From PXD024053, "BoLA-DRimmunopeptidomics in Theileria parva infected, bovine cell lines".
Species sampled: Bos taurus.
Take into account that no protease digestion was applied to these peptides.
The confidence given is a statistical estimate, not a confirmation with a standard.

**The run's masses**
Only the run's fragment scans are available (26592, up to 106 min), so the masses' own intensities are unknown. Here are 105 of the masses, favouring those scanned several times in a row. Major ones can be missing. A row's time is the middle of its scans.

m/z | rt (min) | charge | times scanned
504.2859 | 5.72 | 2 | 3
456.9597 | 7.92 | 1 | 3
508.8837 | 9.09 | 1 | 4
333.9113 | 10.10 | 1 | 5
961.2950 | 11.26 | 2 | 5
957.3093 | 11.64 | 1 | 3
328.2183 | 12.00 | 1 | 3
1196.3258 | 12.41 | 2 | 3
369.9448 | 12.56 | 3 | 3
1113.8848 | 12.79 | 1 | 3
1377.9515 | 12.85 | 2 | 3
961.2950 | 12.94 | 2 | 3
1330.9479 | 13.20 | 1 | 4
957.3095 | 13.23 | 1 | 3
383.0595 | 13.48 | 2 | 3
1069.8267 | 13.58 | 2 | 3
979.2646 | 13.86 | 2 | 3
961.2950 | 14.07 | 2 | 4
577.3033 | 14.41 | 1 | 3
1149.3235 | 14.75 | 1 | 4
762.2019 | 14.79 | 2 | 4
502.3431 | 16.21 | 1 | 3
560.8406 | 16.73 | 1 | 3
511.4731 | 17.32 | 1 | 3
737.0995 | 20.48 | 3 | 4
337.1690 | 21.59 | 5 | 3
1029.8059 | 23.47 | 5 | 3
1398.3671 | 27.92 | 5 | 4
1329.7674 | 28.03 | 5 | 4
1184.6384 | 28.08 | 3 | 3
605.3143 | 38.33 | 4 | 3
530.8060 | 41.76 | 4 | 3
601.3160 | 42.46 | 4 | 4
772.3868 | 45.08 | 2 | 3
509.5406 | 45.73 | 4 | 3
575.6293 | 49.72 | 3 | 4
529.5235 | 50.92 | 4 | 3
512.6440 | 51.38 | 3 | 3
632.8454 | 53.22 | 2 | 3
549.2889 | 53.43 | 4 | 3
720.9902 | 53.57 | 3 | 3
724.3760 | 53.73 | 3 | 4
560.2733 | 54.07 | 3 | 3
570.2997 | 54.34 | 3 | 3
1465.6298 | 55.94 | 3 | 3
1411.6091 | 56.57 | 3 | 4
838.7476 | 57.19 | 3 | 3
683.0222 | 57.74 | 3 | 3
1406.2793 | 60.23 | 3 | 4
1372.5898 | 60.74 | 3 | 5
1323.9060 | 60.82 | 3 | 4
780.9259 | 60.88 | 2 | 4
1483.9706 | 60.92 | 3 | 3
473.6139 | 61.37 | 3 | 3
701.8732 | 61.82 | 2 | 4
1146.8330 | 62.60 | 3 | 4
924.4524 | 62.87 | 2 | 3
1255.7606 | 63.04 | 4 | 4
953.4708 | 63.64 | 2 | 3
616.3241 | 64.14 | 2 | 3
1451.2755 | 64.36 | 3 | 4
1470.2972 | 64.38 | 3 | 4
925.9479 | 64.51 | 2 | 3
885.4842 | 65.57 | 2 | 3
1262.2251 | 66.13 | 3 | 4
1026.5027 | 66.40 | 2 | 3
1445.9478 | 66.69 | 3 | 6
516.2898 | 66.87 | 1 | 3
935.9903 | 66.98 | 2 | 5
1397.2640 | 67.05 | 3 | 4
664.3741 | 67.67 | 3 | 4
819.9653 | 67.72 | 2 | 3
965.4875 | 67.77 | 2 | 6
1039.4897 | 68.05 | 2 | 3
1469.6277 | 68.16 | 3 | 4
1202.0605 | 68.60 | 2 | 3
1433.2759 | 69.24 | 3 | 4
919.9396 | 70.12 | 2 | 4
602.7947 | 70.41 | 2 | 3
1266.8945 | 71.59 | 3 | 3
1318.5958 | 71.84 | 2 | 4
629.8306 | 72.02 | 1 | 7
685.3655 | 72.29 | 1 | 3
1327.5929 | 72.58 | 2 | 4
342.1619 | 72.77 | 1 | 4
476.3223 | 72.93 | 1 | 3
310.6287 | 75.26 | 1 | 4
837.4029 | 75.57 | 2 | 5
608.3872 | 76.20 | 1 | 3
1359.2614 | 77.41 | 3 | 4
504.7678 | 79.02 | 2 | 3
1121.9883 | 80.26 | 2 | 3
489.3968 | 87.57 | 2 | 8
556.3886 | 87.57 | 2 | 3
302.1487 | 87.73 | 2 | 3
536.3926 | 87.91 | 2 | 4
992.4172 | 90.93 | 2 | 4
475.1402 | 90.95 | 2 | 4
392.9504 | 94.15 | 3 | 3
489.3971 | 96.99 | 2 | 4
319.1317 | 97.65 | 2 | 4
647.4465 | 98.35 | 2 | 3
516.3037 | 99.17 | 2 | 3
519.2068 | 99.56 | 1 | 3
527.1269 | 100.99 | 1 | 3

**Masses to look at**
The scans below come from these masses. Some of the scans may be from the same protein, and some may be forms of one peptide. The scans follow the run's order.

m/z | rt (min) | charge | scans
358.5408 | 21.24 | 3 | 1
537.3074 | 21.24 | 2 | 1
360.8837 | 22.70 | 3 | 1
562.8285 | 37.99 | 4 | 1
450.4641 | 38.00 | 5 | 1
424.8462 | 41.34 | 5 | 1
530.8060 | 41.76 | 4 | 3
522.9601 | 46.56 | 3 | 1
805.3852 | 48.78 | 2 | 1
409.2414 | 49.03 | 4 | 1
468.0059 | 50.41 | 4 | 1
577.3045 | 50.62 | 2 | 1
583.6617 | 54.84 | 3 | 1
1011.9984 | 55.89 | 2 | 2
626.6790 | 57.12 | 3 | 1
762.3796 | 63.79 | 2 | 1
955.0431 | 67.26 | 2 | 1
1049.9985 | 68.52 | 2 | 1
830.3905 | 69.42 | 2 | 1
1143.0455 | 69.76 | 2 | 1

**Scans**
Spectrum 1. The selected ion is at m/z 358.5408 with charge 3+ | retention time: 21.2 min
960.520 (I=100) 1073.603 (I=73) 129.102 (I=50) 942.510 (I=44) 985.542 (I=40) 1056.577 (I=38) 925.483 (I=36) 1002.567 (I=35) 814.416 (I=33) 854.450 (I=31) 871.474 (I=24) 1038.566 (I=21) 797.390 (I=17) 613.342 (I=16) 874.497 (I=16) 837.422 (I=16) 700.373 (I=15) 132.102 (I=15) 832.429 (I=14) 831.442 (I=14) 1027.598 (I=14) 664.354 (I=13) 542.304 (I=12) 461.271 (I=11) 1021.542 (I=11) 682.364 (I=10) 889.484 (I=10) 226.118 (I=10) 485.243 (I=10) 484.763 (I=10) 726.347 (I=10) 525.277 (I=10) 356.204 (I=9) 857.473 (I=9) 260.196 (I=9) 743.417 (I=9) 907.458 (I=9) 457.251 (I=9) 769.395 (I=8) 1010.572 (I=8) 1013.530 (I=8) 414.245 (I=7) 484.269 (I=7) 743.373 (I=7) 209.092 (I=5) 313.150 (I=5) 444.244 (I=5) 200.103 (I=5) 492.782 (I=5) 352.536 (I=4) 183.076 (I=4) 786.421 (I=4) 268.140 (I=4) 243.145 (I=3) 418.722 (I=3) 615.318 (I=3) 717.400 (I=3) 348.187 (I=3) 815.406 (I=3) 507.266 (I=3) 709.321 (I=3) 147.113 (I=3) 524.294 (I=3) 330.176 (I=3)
Leading candidate: AQREKSNKL
Certainty: very strong, 99%
Source protein: Epithelial stromal interaction 1 (EPSTI1, A0AAA9TSQ8)
Fragment assignments:
ion	m/z
y1	132.10
y2	260.20
y4	461.27
y8	1002.57
b2	200.10
b3	356.20
b4	485.24
b5	613.34
b6	700.37
b7	814.42
b8	942.51
y4-NH3	444.24
y8-NH3	985.54
y8-H2O 2+	492.78
b2-NH3	183.08
b6-H2O	682.36
b7-NH3	797.39
b8-NH3	925.48
a4	457.25
a7	786.42
parent-H2O 3+	352.54
parent	1073.60
int KSN	330.18
int REK	414.25
int QREK	542.30

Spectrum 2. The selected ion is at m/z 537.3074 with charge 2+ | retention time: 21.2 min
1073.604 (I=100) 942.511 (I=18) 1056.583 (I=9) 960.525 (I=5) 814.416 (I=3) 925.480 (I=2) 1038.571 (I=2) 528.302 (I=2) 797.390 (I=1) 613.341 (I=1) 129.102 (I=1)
The same neutral mass as scan 1, in a different charge state and at about the same time. The peaks in common include scan 1's b5, b7 and b8.
Leading candidate: AQREKSNKL
Certainty: strong, 90%
Source protein: Epithelial stromal interaction 1 (EPSTI1, A0AAA9TSQ8)
Fragment assignments:
ion	m/z
b5	613.34
b7	814.42
b8	942.51
b7-NH3	797.39
b8-NH3	925.48
parent-H2O 2+	528.30
parent	1073.60

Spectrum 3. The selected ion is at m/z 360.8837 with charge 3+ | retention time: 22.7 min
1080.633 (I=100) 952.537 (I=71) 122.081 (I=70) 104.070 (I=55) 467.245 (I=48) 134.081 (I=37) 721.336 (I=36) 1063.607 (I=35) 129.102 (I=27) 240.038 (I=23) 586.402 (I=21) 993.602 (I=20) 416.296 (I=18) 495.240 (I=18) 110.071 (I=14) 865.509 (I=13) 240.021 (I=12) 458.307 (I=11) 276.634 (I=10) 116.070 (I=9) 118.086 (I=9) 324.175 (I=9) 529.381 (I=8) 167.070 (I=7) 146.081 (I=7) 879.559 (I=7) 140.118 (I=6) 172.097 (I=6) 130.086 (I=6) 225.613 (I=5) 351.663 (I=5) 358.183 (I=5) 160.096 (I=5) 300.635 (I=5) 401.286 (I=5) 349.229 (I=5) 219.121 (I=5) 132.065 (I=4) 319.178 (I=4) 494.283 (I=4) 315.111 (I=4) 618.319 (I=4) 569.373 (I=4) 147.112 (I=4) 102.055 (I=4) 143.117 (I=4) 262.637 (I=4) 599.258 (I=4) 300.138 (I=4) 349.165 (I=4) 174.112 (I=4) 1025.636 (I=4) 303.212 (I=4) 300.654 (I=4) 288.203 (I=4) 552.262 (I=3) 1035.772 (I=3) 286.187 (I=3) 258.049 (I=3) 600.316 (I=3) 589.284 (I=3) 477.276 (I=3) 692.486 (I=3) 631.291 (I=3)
Leading candidate: SNRHGLIRK
Certainty: very strong, 99%
Source protein: Small ribosomal subunit protein uS14 (RPS29, P62276)
Fragment assignments:
ion	m/z
y1	147.11
y2	303.21
y3	416.30
y4	529.38
y5	586.40
y7	879.56
y8	993.60
b3	358.18
b4	495.24
b5	552.26
b5 2+	276.63
y1-H2O	129.10
y1-NH3	130.09
y2-NH3	286.19
y5-NH3	569.37
b6-H2O 2+	324.18
a4	467.25
parent	1080.63
imm. H	110.07

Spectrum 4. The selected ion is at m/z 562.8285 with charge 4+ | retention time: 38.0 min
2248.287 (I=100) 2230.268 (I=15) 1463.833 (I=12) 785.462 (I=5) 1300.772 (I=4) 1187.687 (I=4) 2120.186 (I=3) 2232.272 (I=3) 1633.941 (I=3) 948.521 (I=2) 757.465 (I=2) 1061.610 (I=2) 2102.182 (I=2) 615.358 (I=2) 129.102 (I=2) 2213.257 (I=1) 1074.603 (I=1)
Leading candidate: KRKSDGIYIINLKRTWEK
Certainty: strong, 90%
Source protein: Small ribosomal subunit protein uS2 (RPSA, P26452)
Fragment assignments:
ion	m/z
y8	1074.60
y9	1187.69
y10	1300.77
y11	1463.83
y13	1633.94
y17	2120.19
b5	615.36
b7	785.46
b8	948.52
b9	1061.61
b17	2102.18
y1-H2O	129.10
a7	757.47
parent	2248.29

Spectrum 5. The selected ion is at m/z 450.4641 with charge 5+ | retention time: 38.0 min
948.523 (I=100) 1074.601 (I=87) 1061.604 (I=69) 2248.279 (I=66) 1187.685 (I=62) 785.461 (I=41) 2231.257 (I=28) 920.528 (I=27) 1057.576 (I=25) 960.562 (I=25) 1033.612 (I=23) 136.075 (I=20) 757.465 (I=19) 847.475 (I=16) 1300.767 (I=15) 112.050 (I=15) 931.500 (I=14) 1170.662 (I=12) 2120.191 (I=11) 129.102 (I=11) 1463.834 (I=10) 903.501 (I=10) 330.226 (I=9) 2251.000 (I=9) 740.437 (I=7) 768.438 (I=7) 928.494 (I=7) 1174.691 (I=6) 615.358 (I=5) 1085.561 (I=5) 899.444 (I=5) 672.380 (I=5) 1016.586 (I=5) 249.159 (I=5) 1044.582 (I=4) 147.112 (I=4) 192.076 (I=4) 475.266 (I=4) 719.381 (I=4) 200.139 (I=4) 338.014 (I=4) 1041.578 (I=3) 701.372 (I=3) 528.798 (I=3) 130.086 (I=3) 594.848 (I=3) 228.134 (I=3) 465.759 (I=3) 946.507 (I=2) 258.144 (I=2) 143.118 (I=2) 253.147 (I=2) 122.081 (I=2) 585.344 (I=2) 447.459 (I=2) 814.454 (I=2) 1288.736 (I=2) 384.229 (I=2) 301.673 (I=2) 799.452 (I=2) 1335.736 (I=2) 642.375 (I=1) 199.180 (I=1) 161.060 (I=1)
The same neutral mass as scan 4, at another charge and at about the same time. Shared peaks include scan 4's b7, b8, b9, y8, y9, y10, y11 and y17.
Leading candidate: KRKSDGIYIINLKRTWEK
Certainty: very strong, 99%
Source protein: Small ribosomal subunit protein uS2 (RPSA, P26452)
Fragment assignments:
ion	m/z
y1	147.11
y5	719.38
y6	847.48
y7	960.56
y8	1074.60
y9	1187.69
y10	1300.77
y11	1463.83
y17	2120.19
b5	615.36
b6	672.38
b7	785.46
b8	948.52
b9	1061.60
b10	1174.69
b11	1288.74
y1-H2O	129.10
y1-NH3	130.09
y2-H2O	258.14
y5-H2O	701.37
y8-NH3	1057.58
y8-H2O 2+	528.80
y9-NH3	1170.66
y9-H2O 2+	585.34
y10-NH3 2+	642.38
b7-NH3	768.44
b7-H2O 2+	384.23
b8-NH3	931.50
b8-H2O 2+	465.76
b9-NH3	1044.58
a7	757.47
a8	920.53
a9	1033.61
parent	2248.28
int IN-CO	200.14
int IN	228.13
imm. Y	136.08

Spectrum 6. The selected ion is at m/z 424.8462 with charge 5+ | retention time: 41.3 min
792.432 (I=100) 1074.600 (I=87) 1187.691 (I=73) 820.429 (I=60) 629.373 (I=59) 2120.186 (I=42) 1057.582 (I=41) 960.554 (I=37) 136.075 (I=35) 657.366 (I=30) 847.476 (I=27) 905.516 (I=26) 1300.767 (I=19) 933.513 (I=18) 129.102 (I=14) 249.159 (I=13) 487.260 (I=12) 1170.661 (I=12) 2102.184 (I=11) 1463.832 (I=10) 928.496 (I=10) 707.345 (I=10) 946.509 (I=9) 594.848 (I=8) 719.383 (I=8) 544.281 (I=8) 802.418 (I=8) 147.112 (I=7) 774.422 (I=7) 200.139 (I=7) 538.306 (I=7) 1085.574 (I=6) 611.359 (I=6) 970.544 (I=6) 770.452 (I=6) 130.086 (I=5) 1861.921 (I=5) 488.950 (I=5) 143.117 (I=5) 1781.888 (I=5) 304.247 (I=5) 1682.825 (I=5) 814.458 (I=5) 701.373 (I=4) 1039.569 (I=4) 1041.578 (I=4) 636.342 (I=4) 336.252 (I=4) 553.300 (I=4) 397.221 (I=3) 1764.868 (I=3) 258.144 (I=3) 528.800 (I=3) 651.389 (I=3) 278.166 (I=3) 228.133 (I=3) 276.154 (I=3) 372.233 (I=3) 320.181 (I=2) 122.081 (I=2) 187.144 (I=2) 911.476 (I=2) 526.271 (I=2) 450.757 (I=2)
Compared with scan 5, this peptide measures about 128.09 Da lighter. Shared peaks include scan 5's y1, y5, y6, y7, y8, y9, y10 and y11. Moved by the same mass: that scan's b5 to 487.26 (b4 here), b6 to 544.28 (b5 here), b7 to 657.37 (b6 here), b8 to 820.43 (b7 here), b9 to 933.51 (b8 here).
Leading candidate: RKSDGIYIINLKRTWEK
Certainty: very strong, 99%
Source protein: Small ribosomal subunit protein uS2 (RPSA, P26452)
Fragment assignments:
ion	m/z
y1	147.11
y2	276.15
y5	719.38
y6	847.48
y7	960.55
y8	1074.60
y9	1187.69
y10	1300.77
y11	1463.83
b3	372.23
b4	487.26
b5	544.28
b6	657.37
b7	820.43
b8	933.51
y1-H2O	129.10
y1-NH3	130.09
y2-H2O	258.14
y5-H2O	701.37
y8-NH3	1057.58
y8-H2O 2+	528.80
y9-NH3	1170.66
b5-H2O	526.27
b6-H2O 2+	320.18
b7-H2O	802.42
b13-H2O 2+	770.45
a6	629.37
a7	792.43
a8	905.52
parent	2120.19
int IN-CO	200.14
int IN	228.13
imm. Y	136.08

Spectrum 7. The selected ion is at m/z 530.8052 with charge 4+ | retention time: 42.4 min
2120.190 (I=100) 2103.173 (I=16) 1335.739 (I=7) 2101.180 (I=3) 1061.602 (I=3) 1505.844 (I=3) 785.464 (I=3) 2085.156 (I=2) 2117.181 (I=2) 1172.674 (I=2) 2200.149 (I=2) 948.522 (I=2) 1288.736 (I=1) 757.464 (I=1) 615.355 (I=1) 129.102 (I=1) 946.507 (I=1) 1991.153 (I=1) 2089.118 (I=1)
Against scan 5, this peptide measures about 128.09 Da lighter. The peaks in common include that scan's b5, b7, b8, b9 and b11. Moved by the same mass: that scan's y8 to 946.51 (y7 here), y10 to 1172.67 (y9 here), y11 to 1335.74 (y10 here).
Leading candidate: KRKSDGIYIINLKRTWE
Certainty: strong, 90%
Source protein: Small ribosomal subunit protein uS2 (RPSA, P26452)
Fragment assignments:
ion	m/z
y7	946.51
y9	1172.67
y10	1335.74
y12	1505.84
b5	615.36
b7	785.46
b8	948.52
b9	1061.60
b11	1288.74
a7	757.46
parent	2120.19

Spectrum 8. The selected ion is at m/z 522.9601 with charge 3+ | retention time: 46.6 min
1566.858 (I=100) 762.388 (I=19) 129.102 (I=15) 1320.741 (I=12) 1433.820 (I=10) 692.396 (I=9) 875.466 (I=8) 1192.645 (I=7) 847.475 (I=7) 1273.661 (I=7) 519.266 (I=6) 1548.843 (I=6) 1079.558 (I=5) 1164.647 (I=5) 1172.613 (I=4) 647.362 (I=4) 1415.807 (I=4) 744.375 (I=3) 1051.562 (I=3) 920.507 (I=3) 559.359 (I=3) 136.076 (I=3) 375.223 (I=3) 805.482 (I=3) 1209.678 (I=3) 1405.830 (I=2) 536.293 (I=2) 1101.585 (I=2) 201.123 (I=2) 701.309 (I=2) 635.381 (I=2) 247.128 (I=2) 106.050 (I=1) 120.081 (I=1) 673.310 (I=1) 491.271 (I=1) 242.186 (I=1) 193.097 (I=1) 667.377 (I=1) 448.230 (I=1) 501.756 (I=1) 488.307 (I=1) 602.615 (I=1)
Leading candidate: RQYAKDIGFIKLD
Certainty: very strong, 99%
Source protein: Small ribosomal subunit protein uS14 (RPS29, P62276)
Fragment assignments:
ion	m/z
y2	247.13
y3	375.22
y4	488.31
y5	635.38
y6	692.40
y7	805.48
y8	920.51
b3	448.23
b4	519.27
b5	647.36
b6	762.39
b7	875.47
b9	1079.56
b10	1192.65
b11	1320.74
b12	1433.82
b6-H2O	744.38
b12-H2O	1415.81
a4	491.27
a7	847.48
a9	1051.56
a10	1164.65
a12	1405.83
parent	1566.86
imm. F	120.08
imm. Y	136.08

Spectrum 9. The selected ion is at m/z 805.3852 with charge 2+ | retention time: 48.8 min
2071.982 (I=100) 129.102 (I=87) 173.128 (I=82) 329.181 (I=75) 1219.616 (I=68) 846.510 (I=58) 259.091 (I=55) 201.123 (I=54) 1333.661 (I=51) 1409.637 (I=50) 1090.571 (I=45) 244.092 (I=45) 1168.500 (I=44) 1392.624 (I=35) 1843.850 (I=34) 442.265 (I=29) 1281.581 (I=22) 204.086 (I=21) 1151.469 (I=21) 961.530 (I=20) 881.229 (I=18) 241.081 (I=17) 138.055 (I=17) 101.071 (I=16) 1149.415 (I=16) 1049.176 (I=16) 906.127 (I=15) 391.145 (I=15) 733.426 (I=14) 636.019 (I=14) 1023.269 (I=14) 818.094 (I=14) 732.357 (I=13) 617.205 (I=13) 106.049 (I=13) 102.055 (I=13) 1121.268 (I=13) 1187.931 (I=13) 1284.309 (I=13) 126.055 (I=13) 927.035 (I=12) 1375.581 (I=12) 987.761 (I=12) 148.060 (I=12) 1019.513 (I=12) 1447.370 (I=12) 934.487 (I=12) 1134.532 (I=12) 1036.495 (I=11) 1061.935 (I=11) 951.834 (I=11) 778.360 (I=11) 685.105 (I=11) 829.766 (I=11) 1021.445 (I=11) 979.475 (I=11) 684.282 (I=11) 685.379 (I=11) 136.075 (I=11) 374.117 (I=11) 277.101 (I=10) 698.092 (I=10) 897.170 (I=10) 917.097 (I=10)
Leading candidate: TVQIKYLDEENEE
Certainty: very strong, 99%
Source protein: Next to BRCA1 gene 1 protein (NBR1, A6QQS9)
Fragment assignments:
ion	m/z
y1	148.06
y2	277.10
y3	391.15
y9	1168.50
y10	1281.58
y11	1409.64
b2	201.12
b3	329.18
b4	442.27
b6	733.43
b7	846.51
b8	961.53
b9	1090.57
b10	1219.62
b11	1333.66
y2-H2O	259.09
y3-NH3	374.12
y9-NH3	1151.47
y11-NH3	1392.62
a2	173.13
int EN	244.09
imm. Q	101.07
imm. E	102.06
imm. Y	136.08

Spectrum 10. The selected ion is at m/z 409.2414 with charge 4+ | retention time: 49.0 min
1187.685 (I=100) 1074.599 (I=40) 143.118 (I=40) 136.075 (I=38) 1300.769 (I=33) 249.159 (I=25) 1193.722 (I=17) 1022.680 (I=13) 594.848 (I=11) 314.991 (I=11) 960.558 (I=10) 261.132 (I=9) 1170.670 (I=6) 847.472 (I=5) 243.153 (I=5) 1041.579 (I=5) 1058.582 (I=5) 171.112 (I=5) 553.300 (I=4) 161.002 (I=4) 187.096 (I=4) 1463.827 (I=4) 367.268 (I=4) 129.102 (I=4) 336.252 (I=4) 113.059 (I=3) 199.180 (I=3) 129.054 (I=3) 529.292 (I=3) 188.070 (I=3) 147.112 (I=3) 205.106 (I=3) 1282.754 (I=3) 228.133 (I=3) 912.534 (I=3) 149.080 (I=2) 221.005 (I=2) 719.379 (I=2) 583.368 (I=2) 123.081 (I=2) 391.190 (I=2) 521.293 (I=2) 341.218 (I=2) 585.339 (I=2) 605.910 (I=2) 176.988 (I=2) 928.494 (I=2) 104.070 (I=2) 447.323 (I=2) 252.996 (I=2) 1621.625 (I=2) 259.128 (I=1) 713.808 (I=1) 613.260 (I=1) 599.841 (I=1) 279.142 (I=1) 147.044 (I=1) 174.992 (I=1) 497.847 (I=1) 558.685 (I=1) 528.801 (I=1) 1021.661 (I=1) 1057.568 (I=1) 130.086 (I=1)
Compared with scan 6, this peptide measures about 486.26 Da lighter. The peaks in common include that scan's y1, y5, y6, y7, y8, y9, y10 and y11. Shifted by that mass: scan 6's b6 to 171.11 (b2 here).
Leading candidate: GIYIINLKRTWEK
Certainty: very strong, 99%
Source protein: Small ribosomal subunit protein uS2 (RPSA, P26452)
Fragment assignments:
ion	m/z
y1	147.11
y5	719.38
y6	847.47
y7	960.56
y8	1074.60
y9	1187.69
y10	1300.77
y11	1463.83
b2	171.11
y1-H2O	129.10
y1-NH3	130.09
y2-NH3	259.13
y8-NH3	1057.57
y8-H2O 2+	528.80
y8-NH3 2+	529.29
y9-H2O 2+	585.34
y10-H2O	1282.75
a2	143.12
int IN	228.13
int IIN	341.22
imm. Y	136.08

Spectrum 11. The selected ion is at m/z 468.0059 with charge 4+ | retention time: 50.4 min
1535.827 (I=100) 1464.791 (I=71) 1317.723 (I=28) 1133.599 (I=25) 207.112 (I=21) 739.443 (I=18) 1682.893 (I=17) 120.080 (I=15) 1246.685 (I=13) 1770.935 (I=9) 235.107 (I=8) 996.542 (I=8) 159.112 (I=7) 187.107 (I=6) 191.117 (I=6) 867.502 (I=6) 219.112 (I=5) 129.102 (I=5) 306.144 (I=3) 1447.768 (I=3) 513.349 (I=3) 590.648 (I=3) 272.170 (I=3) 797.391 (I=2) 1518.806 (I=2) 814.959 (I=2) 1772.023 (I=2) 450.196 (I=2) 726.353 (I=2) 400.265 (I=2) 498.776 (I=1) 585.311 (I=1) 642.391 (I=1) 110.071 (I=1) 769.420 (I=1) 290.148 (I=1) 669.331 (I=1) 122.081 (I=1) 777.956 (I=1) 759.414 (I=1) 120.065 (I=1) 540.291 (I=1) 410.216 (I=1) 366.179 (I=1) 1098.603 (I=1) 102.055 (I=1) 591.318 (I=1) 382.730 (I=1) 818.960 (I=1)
Leading candidate: VSFAFALHEQPELKPR
Certainty: very strong, 99%
Source protein: Adhesion G protein-coupled receptor E5 (ADGRE5, Q8SQA4)
Fragment assignments:
ion	m/z
y2	272.17
y3	400.27
y4	513.35
y5	642.39
y6	739.44
y7	867.50
y8	996.54
y8 2+	498.78
y9	1133.60
y10	1246.69
y11	1317.72
y12	1464.79
y13	1535.83
y14	1682.89
y15 3+	590.65
b2	187.11
y12-NH3	1447.77
y13-NH3	1518.81
y13-H2O 2+	759.41
a2	159.11
int FA-CO	191.12
int SF-CO	207.11
int FA	219.11
int SF	235.11
int AFA	290.15
int SFA	306.14
int FAF	366.18
imm. E	102.06
imm. H	110.07
imm. F	120.08

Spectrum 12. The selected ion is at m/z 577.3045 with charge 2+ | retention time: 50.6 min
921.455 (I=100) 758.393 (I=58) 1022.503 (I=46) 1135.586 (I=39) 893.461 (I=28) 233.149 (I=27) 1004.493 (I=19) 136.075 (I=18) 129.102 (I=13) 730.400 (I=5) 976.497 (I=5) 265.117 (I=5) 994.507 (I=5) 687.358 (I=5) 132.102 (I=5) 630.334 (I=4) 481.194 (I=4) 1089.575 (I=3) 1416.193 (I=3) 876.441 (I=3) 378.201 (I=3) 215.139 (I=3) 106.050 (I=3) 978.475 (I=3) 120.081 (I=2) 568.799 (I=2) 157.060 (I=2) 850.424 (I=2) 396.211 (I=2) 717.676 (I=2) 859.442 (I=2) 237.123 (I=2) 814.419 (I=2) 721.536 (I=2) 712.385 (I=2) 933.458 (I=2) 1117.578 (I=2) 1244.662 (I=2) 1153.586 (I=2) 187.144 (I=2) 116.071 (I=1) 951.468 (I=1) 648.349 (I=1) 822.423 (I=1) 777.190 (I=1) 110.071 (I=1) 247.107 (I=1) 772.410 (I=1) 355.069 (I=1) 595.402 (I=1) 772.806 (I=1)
Leading candidate: AGPRFTGAYTL
Certainty: strong, 95%
Source protein: Epithelial stromal interaction 1 (EPSTI1, A0AAA9TSQ8)
Fragment assignments:
ion	m/z
y1	132.10
y2	233.15
y3	396.21
b6	630.33
b7	687.36
b8	758.39
b9	921.46
b10	1022.50
y2-H2O	215.14
y3-H2O	378.20
b10-H2O	1004.49
a8	730.40
a9	893.46
a10	994.51
int YT-CO	237.12
int YT-H2O	247.11
int YT	265.12
imm. F	120.08
imm. Y	136.08

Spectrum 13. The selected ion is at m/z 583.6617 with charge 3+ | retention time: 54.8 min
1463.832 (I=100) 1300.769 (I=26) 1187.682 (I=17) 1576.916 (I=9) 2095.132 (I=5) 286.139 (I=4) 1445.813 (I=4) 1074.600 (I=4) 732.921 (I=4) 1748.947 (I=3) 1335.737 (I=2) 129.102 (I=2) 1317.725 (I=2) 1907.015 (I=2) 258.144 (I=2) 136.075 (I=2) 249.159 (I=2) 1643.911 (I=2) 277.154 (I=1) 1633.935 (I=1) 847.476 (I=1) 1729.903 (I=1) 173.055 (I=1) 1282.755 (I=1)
Against scan 10, this peptide measures about 115.03 Da heavier. Recurring here: scan 10's y6, y8, y9, y10 and y11. Shifted by that mass: that scan's b2 to 286.14 (b3 here).
Leading candidate: DGIYIINLKRTWEK
Certainty: very strong, 99%
Source protein: Small ribosomal subunit protein uS2 (RPSA, P26452)
Fragment assignments:
ion	m/z
y6	847.48
y8	1074.60
y9	1187.68
y10	1300.77
y11	1463.83
y12	1576.92
y13	1633.94
b2	173.06
b3	286.14
y1-H2O	129.10
y10-H2O	1282.76
y11-H2O	1445.81
a3	258.14
int IY-CO	249.16
int IY	277.15
imm. Y	136.08

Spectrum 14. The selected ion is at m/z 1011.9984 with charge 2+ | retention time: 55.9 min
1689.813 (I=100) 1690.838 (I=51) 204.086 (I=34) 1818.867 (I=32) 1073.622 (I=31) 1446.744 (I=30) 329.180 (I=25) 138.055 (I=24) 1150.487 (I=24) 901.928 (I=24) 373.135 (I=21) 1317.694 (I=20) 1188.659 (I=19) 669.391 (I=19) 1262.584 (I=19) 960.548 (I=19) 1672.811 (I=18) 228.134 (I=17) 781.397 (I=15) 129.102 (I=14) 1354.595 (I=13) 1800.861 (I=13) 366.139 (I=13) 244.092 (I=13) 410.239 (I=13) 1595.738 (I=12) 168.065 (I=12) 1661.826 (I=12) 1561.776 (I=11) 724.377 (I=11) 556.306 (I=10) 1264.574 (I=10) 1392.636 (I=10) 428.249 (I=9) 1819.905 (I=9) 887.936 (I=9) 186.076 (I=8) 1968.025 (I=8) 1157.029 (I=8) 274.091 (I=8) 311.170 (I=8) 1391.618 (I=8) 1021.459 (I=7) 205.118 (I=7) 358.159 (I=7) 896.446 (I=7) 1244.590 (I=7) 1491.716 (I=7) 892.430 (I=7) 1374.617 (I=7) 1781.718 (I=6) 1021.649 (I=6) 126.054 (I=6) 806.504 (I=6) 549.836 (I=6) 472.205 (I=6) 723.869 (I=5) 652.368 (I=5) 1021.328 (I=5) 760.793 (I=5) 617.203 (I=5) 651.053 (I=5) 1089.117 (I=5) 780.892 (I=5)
Leading candidate: LNTVQIKYLDEENEEVS
Certainty: very strong, 99%
Source protein: Next to BRCA1 gene 1 protein (NBR1, A6QQS9)
Fragment assignments:
ion	m/z
y2	205.12
y11	1354.60
y13	1595.74
b2	228.13
b3	329.18
b4	428.25
b5	556.31
b6	669.39
b8	960.55
b9	1073.62
b10	1188.66
b11	1317.69
b12	1446.74
b12 2+	723.87
b13 2+	780.89
b14	1689.81
b15	1818.87
b3-H2O	311.17
b4-H2O	410.24
b6-NH3	652.37
b14-NH3	1672.81
b15-H2O	1800.86
a14	1661.83
int EN	244.09
int LDE	358.16
int EEN	373.14
int NEEV	472.21

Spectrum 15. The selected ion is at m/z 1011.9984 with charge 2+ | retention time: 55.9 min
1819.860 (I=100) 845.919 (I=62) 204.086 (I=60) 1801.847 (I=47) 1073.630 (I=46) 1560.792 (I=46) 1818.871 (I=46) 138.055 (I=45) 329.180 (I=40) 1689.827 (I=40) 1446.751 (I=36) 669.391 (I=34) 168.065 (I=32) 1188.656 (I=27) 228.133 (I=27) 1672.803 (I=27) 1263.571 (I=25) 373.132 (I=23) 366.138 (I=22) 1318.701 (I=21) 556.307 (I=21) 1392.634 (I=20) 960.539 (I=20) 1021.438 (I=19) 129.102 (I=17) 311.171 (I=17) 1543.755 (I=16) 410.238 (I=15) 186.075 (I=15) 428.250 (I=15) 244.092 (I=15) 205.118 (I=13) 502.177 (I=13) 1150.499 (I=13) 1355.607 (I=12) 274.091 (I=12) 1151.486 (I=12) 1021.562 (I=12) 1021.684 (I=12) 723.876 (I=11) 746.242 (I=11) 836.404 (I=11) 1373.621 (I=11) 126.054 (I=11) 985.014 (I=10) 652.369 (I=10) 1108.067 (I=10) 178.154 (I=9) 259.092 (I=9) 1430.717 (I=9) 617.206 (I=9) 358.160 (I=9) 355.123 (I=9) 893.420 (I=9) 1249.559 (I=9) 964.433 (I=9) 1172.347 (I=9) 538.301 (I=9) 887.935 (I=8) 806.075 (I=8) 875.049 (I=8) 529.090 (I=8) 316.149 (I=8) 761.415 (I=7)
The same precursor as scan 14 and at about the same time. Recurring here: scan 14's b8, b9, b10, b12, b12 2+, b14, b15 and y2.
Leading candidate: LNTVQIKYLDEENEEVS
Certainty: very strong, 99%
Source protein: Next to BRCA1 gene 1 protein (NBR1, A6QQS9)
Fragment assignments:
ion	m/z
y2	205.12
b2	228.13
b3	329.18
b4	428.25
b5	556.31
b6	669.39
b8	960.54
b9	1073.63
b10	1188.66
b12	1446.75
b12 2+	723.88
b13	1560.79
b14	1689.83
b15	1818.87
y3-H2O	316.15
b3-H2O	311.17
b4-H2O	410.24
b5-H2O	538.30
b6-NH3	652.37
b13-NH3	1543.76
b14-NH3	1672.80
b14-H2O 2+	836.40
b15-NH3	1801.85
int EN	244.09
int EE	259.09
int EEN-H2O	355.12
int LDE	358.16
int EEN	373.13
int EENE	502.18

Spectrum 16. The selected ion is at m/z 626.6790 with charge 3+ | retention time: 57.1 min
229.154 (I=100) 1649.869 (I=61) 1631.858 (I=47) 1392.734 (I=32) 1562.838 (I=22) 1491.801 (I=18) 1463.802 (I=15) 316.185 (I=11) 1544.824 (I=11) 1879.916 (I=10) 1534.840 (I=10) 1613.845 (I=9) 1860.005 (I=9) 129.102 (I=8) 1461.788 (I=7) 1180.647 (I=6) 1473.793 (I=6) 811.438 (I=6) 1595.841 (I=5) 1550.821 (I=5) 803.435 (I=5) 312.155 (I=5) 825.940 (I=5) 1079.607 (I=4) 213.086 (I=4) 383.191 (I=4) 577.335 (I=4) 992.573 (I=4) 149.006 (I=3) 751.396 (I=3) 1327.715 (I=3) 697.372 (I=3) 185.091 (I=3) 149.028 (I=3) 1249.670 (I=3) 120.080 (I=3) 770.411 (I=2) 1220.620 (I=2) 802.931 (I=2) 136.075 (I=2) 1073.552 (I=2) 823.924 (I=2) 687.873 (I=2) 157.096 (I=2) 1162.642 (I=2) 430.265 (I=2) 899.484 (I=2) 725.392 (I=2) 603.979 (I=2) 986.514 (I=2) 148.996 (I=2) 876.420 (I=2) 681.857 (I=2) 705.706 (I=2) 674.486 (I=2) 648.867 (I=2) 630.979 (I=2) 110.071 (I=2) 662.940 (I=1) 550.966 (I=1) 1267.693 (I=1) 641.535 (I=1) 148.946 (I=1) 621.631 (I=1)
Leading candidate: KTSLFSSKLSTPDVASPL
Certainty: very strong, 99%
Source protein: Nucleoporin NDC1 (NDC1, A0A3Q1M337)
Fragment assignments:
ion	m/z
y2	229.15
y3	316.19
b4	430.27
b5	577.34
b7	751.40
b9	992.57
b10	1079.61
b11	1180.65
b13	1392.73
b14	1491.80
b15	1562.84
b16	1649.87
b11-H2O	1162.64
b14-H2O	1473.79
b15-H2O	1544.82
b16-H2O	1631.86
a14	1463.80
a15	1534.84
int SP-CO	157.10
int SP	185.09
int PD	213.09
int PDV	312.16
int PDVA	383.19
imm. F	120.08

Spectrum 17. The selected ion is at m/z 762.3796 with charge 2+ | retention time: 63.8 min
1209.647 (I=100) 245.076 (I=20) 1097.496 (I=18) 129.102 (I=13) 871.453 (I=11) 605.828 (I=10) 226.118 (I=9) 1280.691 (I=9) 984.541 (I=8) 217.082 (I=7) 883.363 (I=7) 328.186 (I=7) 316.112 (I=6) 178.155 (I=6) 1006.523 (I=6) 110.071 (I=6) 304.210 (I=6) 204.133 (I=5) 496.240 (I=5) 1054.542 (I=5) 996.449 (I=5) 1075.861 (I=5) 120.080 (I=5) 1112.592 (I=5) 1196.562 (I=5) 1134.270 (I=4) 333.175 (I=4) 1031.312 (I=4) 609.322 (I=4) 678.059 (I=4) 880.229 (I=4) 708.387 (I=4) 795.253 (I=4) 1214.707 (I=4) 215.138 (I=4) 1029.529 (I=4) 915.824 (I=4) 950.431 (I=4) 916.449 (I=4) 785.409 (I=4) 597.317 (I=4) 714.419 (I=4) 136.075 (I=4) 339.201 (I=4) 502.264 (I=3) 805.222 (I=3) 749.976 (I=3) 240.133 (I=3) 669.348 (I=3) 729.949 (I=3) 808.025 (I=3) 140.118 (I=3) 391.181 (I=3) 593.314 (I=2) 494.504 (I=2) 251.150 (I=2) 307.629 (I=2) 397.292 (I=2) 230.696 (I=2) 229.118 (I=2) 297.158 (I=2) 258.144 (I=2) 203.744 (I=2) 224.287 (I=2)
Leading candidate: LDVVTIEEYADEK
Certainty: strong, 90%
Source protein: Cholesterol transporter ABCA5 (ABCA5, A0A3Q1LUC2)
Fragment assignments:
ion	m/z
y3	391.18
y7	883.36
y8	996.45
y9	1097.50
y10	1196.56
b2	229.12
b3	328.19
y1-H2O	129.10
y2-H2O	258.14
imm. Y	136.08

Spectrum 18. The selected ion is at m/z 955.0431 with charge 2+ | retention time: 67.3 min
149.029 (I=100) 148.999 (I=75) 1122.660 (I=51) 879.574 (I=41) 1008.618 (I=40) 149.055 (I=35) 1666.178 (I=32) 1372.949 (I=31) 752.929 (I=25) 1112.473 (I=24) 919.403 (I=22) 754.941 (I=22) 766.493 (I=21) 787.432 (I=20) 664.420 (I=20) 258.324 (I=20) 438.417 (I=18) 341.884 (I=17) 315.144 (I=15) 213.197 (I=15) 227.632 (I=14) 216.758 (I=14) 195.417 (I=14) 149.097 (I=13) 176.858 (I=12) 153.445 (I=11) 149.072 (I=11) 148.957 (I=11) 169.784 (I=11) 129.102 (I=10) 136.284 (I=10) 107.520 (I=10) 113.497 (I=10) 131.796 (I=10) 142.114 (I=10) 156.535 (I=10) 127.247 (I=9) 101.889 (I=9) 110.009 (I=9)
Leading candidate: LAARAIVAIENPADVSVIS
Certainty: strong, 90%
Source protein: Small ribosomal subunit protein uS2 (RPSA, P26452)
Fragment assignments:
ion	m/z
b8	766.49
b9	879.57
b10	1008.62
b11	1122.66
b15 2+	752.93

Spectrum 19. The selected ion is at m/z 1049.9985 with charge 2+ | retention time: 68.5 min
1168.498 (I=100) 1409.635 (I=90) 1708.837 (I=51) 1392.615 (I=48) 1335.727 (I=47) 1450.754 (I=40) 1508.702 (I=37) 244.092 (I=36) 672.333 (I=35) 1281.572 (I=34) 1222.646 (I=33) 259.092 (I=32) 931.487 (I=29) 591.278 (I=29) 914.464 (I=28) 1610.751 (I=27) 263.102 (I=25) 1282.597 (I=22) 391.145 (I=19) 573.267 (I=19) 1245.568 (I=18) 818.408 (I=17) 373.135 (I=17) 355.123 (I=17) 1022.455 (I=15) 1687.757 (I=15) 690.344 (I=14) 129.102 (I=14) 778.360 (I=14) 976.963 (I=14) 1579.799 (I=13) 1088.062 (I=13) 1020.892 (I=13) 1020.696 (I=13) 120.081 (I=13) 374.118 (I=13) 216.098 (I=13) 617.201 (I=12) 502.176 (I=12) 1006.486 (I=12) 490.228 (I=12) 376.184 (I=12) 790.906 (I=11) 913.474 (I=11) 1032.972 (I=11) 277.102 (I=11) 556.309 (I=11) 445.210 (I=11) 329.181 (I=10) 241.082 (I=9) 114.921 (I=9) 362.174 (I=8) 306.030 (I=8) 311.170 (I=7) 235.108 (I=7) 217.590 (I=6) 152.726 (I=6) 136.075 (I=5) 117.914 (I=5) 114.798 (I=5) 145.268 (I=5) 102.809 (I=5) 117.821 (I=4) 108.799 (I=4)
Compared with scan 9, this peptide measures about 489.23 Da heavier. Shared peaks include scan 9's y2, y3, y9, y10 and y11. Moved by the same mass: that scan's b2 to 690.34 (b6 here), b3 to 818.41 (b7 here), b4 to 931.49 (b8 here), b6 to 1222.65 (b10 here), b7 to 1335.73 (b11 here).
Leading candidate: FDLNTVQIKYLDEENEE
Certainty: very strong, 99%
Source protein: Next to BRCA1 gene 1 protein (NBR1, A6QQS9)
Fragment assignments:
ion	m/z
y2	277.10
y3	391.15
y9	1168.50
y10	1281.57
y11	1409.64
y12	1508.70
b2	263.10
b3	376.18
b4	490.23
b5	591.28
b6	690.34
b7	818.41
b8	931.49
b10	1222.65
b11	1335.73
b12	1450.75
b13	1579.80
b14	1708.84
y2-H2O	259.09
y3-H2O	373.14
y3-NH3	374.12
y4-H2O	502.18
y11-NH3	1392.62
b5-H2O	573.27
b6-H2O	672.33
b8-H2O	913.47
b8-NH3	914.46
a2	235.11
int NT	216.10
int EN	244.09
int LNT-H2O	311.17
int LNT	329.18
imm. F	120.08
imm. Y	136.08

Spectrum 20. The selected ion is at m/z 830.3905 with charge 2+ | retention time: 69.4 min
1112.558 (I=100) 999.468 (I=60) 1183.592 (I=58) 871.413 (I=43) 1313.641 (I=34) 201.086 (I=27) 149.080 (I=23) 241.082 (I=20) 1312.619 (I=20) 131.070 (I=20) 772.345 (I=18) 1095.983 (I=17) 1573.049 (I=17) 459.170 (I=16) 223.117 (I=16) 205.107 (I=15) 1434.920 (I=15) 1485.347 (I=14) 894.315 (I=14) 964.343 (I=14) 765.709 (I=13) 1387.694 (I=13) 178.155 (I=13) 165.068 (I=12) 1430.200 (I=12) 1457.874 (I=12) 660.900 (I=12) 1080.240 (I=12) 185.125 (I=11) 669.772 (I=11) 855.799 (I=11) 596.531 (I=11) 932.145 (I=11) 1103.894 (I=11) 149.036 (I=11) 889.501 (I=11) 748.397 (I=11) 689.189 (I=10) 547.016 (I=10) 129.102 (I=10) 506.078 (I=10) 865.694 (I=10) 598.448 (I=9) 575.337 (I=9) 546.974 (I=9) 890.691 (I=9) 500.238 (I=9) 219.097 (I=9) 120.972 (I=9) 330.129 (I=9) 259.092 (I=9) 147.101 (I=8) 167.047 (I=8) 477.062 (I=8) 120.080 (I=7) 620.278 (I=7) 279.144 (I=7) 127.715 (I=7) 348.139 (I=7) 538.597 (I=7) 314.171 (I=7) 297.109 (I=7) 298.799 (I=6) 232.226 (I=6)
Leading candidate: DEREEIVQIAEEEA
Certainty: very strong, 99%
Source protein: Next to BRCA1 gene 1 protein (NBR1, A6QQS9)
Fragment assignments:
ion	m/z
y2	219.10
y3	348.14
b6	772.35
b7	871.41
b8	999.47
b8 2+	500.24
b9	1112.56
b10	1183.59
y2-H2O	201.09
y3-H2O	330.13
y4-H2O	459.17
int IAE	314.17

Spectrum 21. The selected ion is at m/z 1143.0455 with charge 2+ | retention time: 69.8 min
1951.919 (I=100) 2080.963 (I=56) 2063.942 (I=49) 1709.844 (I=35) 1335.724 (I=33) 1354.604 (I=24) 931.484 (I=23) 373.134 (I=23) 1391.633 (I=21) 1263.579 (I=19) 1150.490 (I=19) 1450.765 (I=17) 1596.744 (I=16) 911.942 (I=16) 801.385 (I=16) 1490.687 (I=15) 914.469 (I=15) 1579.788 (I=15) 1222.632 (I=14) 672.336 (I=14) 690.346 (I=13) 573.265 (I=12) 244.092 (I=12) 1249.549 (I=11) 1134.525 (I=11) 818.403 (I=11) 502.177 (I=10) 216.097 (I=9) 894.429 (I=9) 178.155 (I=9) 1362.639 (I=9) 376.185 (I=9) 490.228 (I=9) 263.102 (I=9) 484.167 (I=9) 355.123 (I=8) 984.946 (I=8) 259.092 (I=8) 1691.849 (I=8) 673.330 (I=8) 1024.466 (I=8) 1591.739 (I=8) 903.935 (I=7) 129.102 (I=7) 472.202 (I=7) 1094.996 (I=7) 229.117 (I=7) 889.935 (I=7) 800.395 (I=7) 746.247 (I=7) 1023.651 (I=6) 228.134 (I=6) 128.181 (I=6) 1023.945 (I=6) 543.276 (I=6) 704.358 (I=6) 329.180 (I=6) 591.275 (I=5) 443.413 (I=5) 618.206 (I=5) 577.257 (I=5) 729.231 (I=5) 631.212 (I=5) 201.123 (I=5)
Compared with scan 19, the neutral mass is about 186.09 Da heavier. Shared peaks include scan 19's b5, b6, b7, b8, b10, b11, b12 and b13. Shifted by that mass: that scan's y9 to 1354.60 (y11 here).
Leading candidate: FDLNTVQIKYLDEENEEVS
Certainty: very strong, 99%
Source protein: Next to BRCA1 gene 1 protein (NBR1, A6QQS9)
Fragment assignments:
ion	m/z
y11	1354.60
b2	263.10
b3	376.19
b4	490.23
b5	591.28
b6	690.35
b7	818.40
b8	931.48
b10	1222.63
b11	1335.72
b12	1450.77
b13	1579.79
b15 2+	911.94
b16	1951.92
b17	2080.96
b5-H2O	573.27
b6-H2O	672.34
b7-H2O	800.40
b17-NH3	2063.94
parent-NH3 2+	1134.53
int TV	201.12
int NT	216.10
int LN	228.13
int DL	229.12
int EN	244.09
int EE	259.09
int LNT	329.18
int EEN-H2O	355.12
int EEN	373.13
int NEEV	472.20
int EENE	502.18

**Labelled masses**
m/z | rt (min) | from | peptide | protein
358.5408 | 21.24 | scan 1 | AQREKSNKL | EPSTI1
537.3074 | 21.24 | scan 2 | AQREKSNKL | EPSTI1
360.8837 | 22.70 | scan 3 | SNRHGLIRK | RPS29
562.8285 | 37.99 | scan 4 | KRKSDGIYIINLKRTWEK | RPSA
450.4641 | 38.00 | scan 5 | KRKSDGIYIINLKRTWEK | RPSA
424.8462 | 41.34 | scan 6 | RKSDGIYIINLKRTWEK | RPSA
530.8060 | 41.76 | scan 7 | KRKSDGIYIINLKRTWE | RPSA
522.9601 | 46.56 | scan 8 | RQYAKDIGFIKLD | RPS29
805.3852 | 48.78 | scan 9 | TVQIKYLDEENEE | NBR1
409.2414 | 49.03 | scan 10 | GIYIINLKRTWEK | RPSA
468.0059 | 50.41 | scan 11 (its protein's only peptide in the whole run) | VSFAFALHEQPELKPR | ADGRE5 (rests on one peptide)
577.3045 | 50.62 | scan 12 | AGPRFTGAYTL | EPSTI1
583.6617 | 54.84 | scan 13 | DGIYIINLKRTWEK | RPSA
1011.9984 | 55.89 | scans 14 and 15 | LNTVQIKYLDEENEEVS | NBR1
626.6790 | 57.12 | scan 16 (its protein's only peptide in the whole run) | KTSLFSSKLSTPDVASPL | NDC1 (rests on one peptide)
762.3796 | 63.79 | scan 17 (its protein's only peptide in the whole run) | LDVVTIEEYADEK | ABCA5 (rests on one peptide)
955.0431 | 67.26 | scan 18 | LAARAIVAIENPADVSVIS | RPSA
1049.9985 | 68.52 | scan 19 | FDLNTVQIKYLDEENEE | NBR1
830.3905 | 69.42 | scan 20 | DEREEIVQIAEEEA | NBR1
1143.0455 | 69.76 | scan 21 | FDLNTVQIKYLDEENEEVS | NBR1

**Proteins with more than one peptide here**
- Scans 1, 2 and 12: 2 peptides of Epithelial stromal interaction 1 (EPSTI1, A0AAA9TSQ8). These scans cover residues 56-66 and 156-164 of its 430 residues.
- Scans 3 and 8: 2 peptides of Small ribosomal subunit protein uS14 (RPS29, P62276). These scans cover residues 25-33 and 44-56 of its 56 residues.
- Scans 4, 5, 6, 7, 10, 13 and 18: 6 peptides of Small ribosomal subunit protein uS2 (RPSA, P26452). These scans cover residues 40-57 and 60-78 of its 295 residues.
- Scans 9, 14, 15, 19, 20 and 21: 5 peptides of Next to BRCA1 gene 1 protein (NBR1, A6QQS9). These scans cover residues 39-57 and 713-726 of its 986 residues.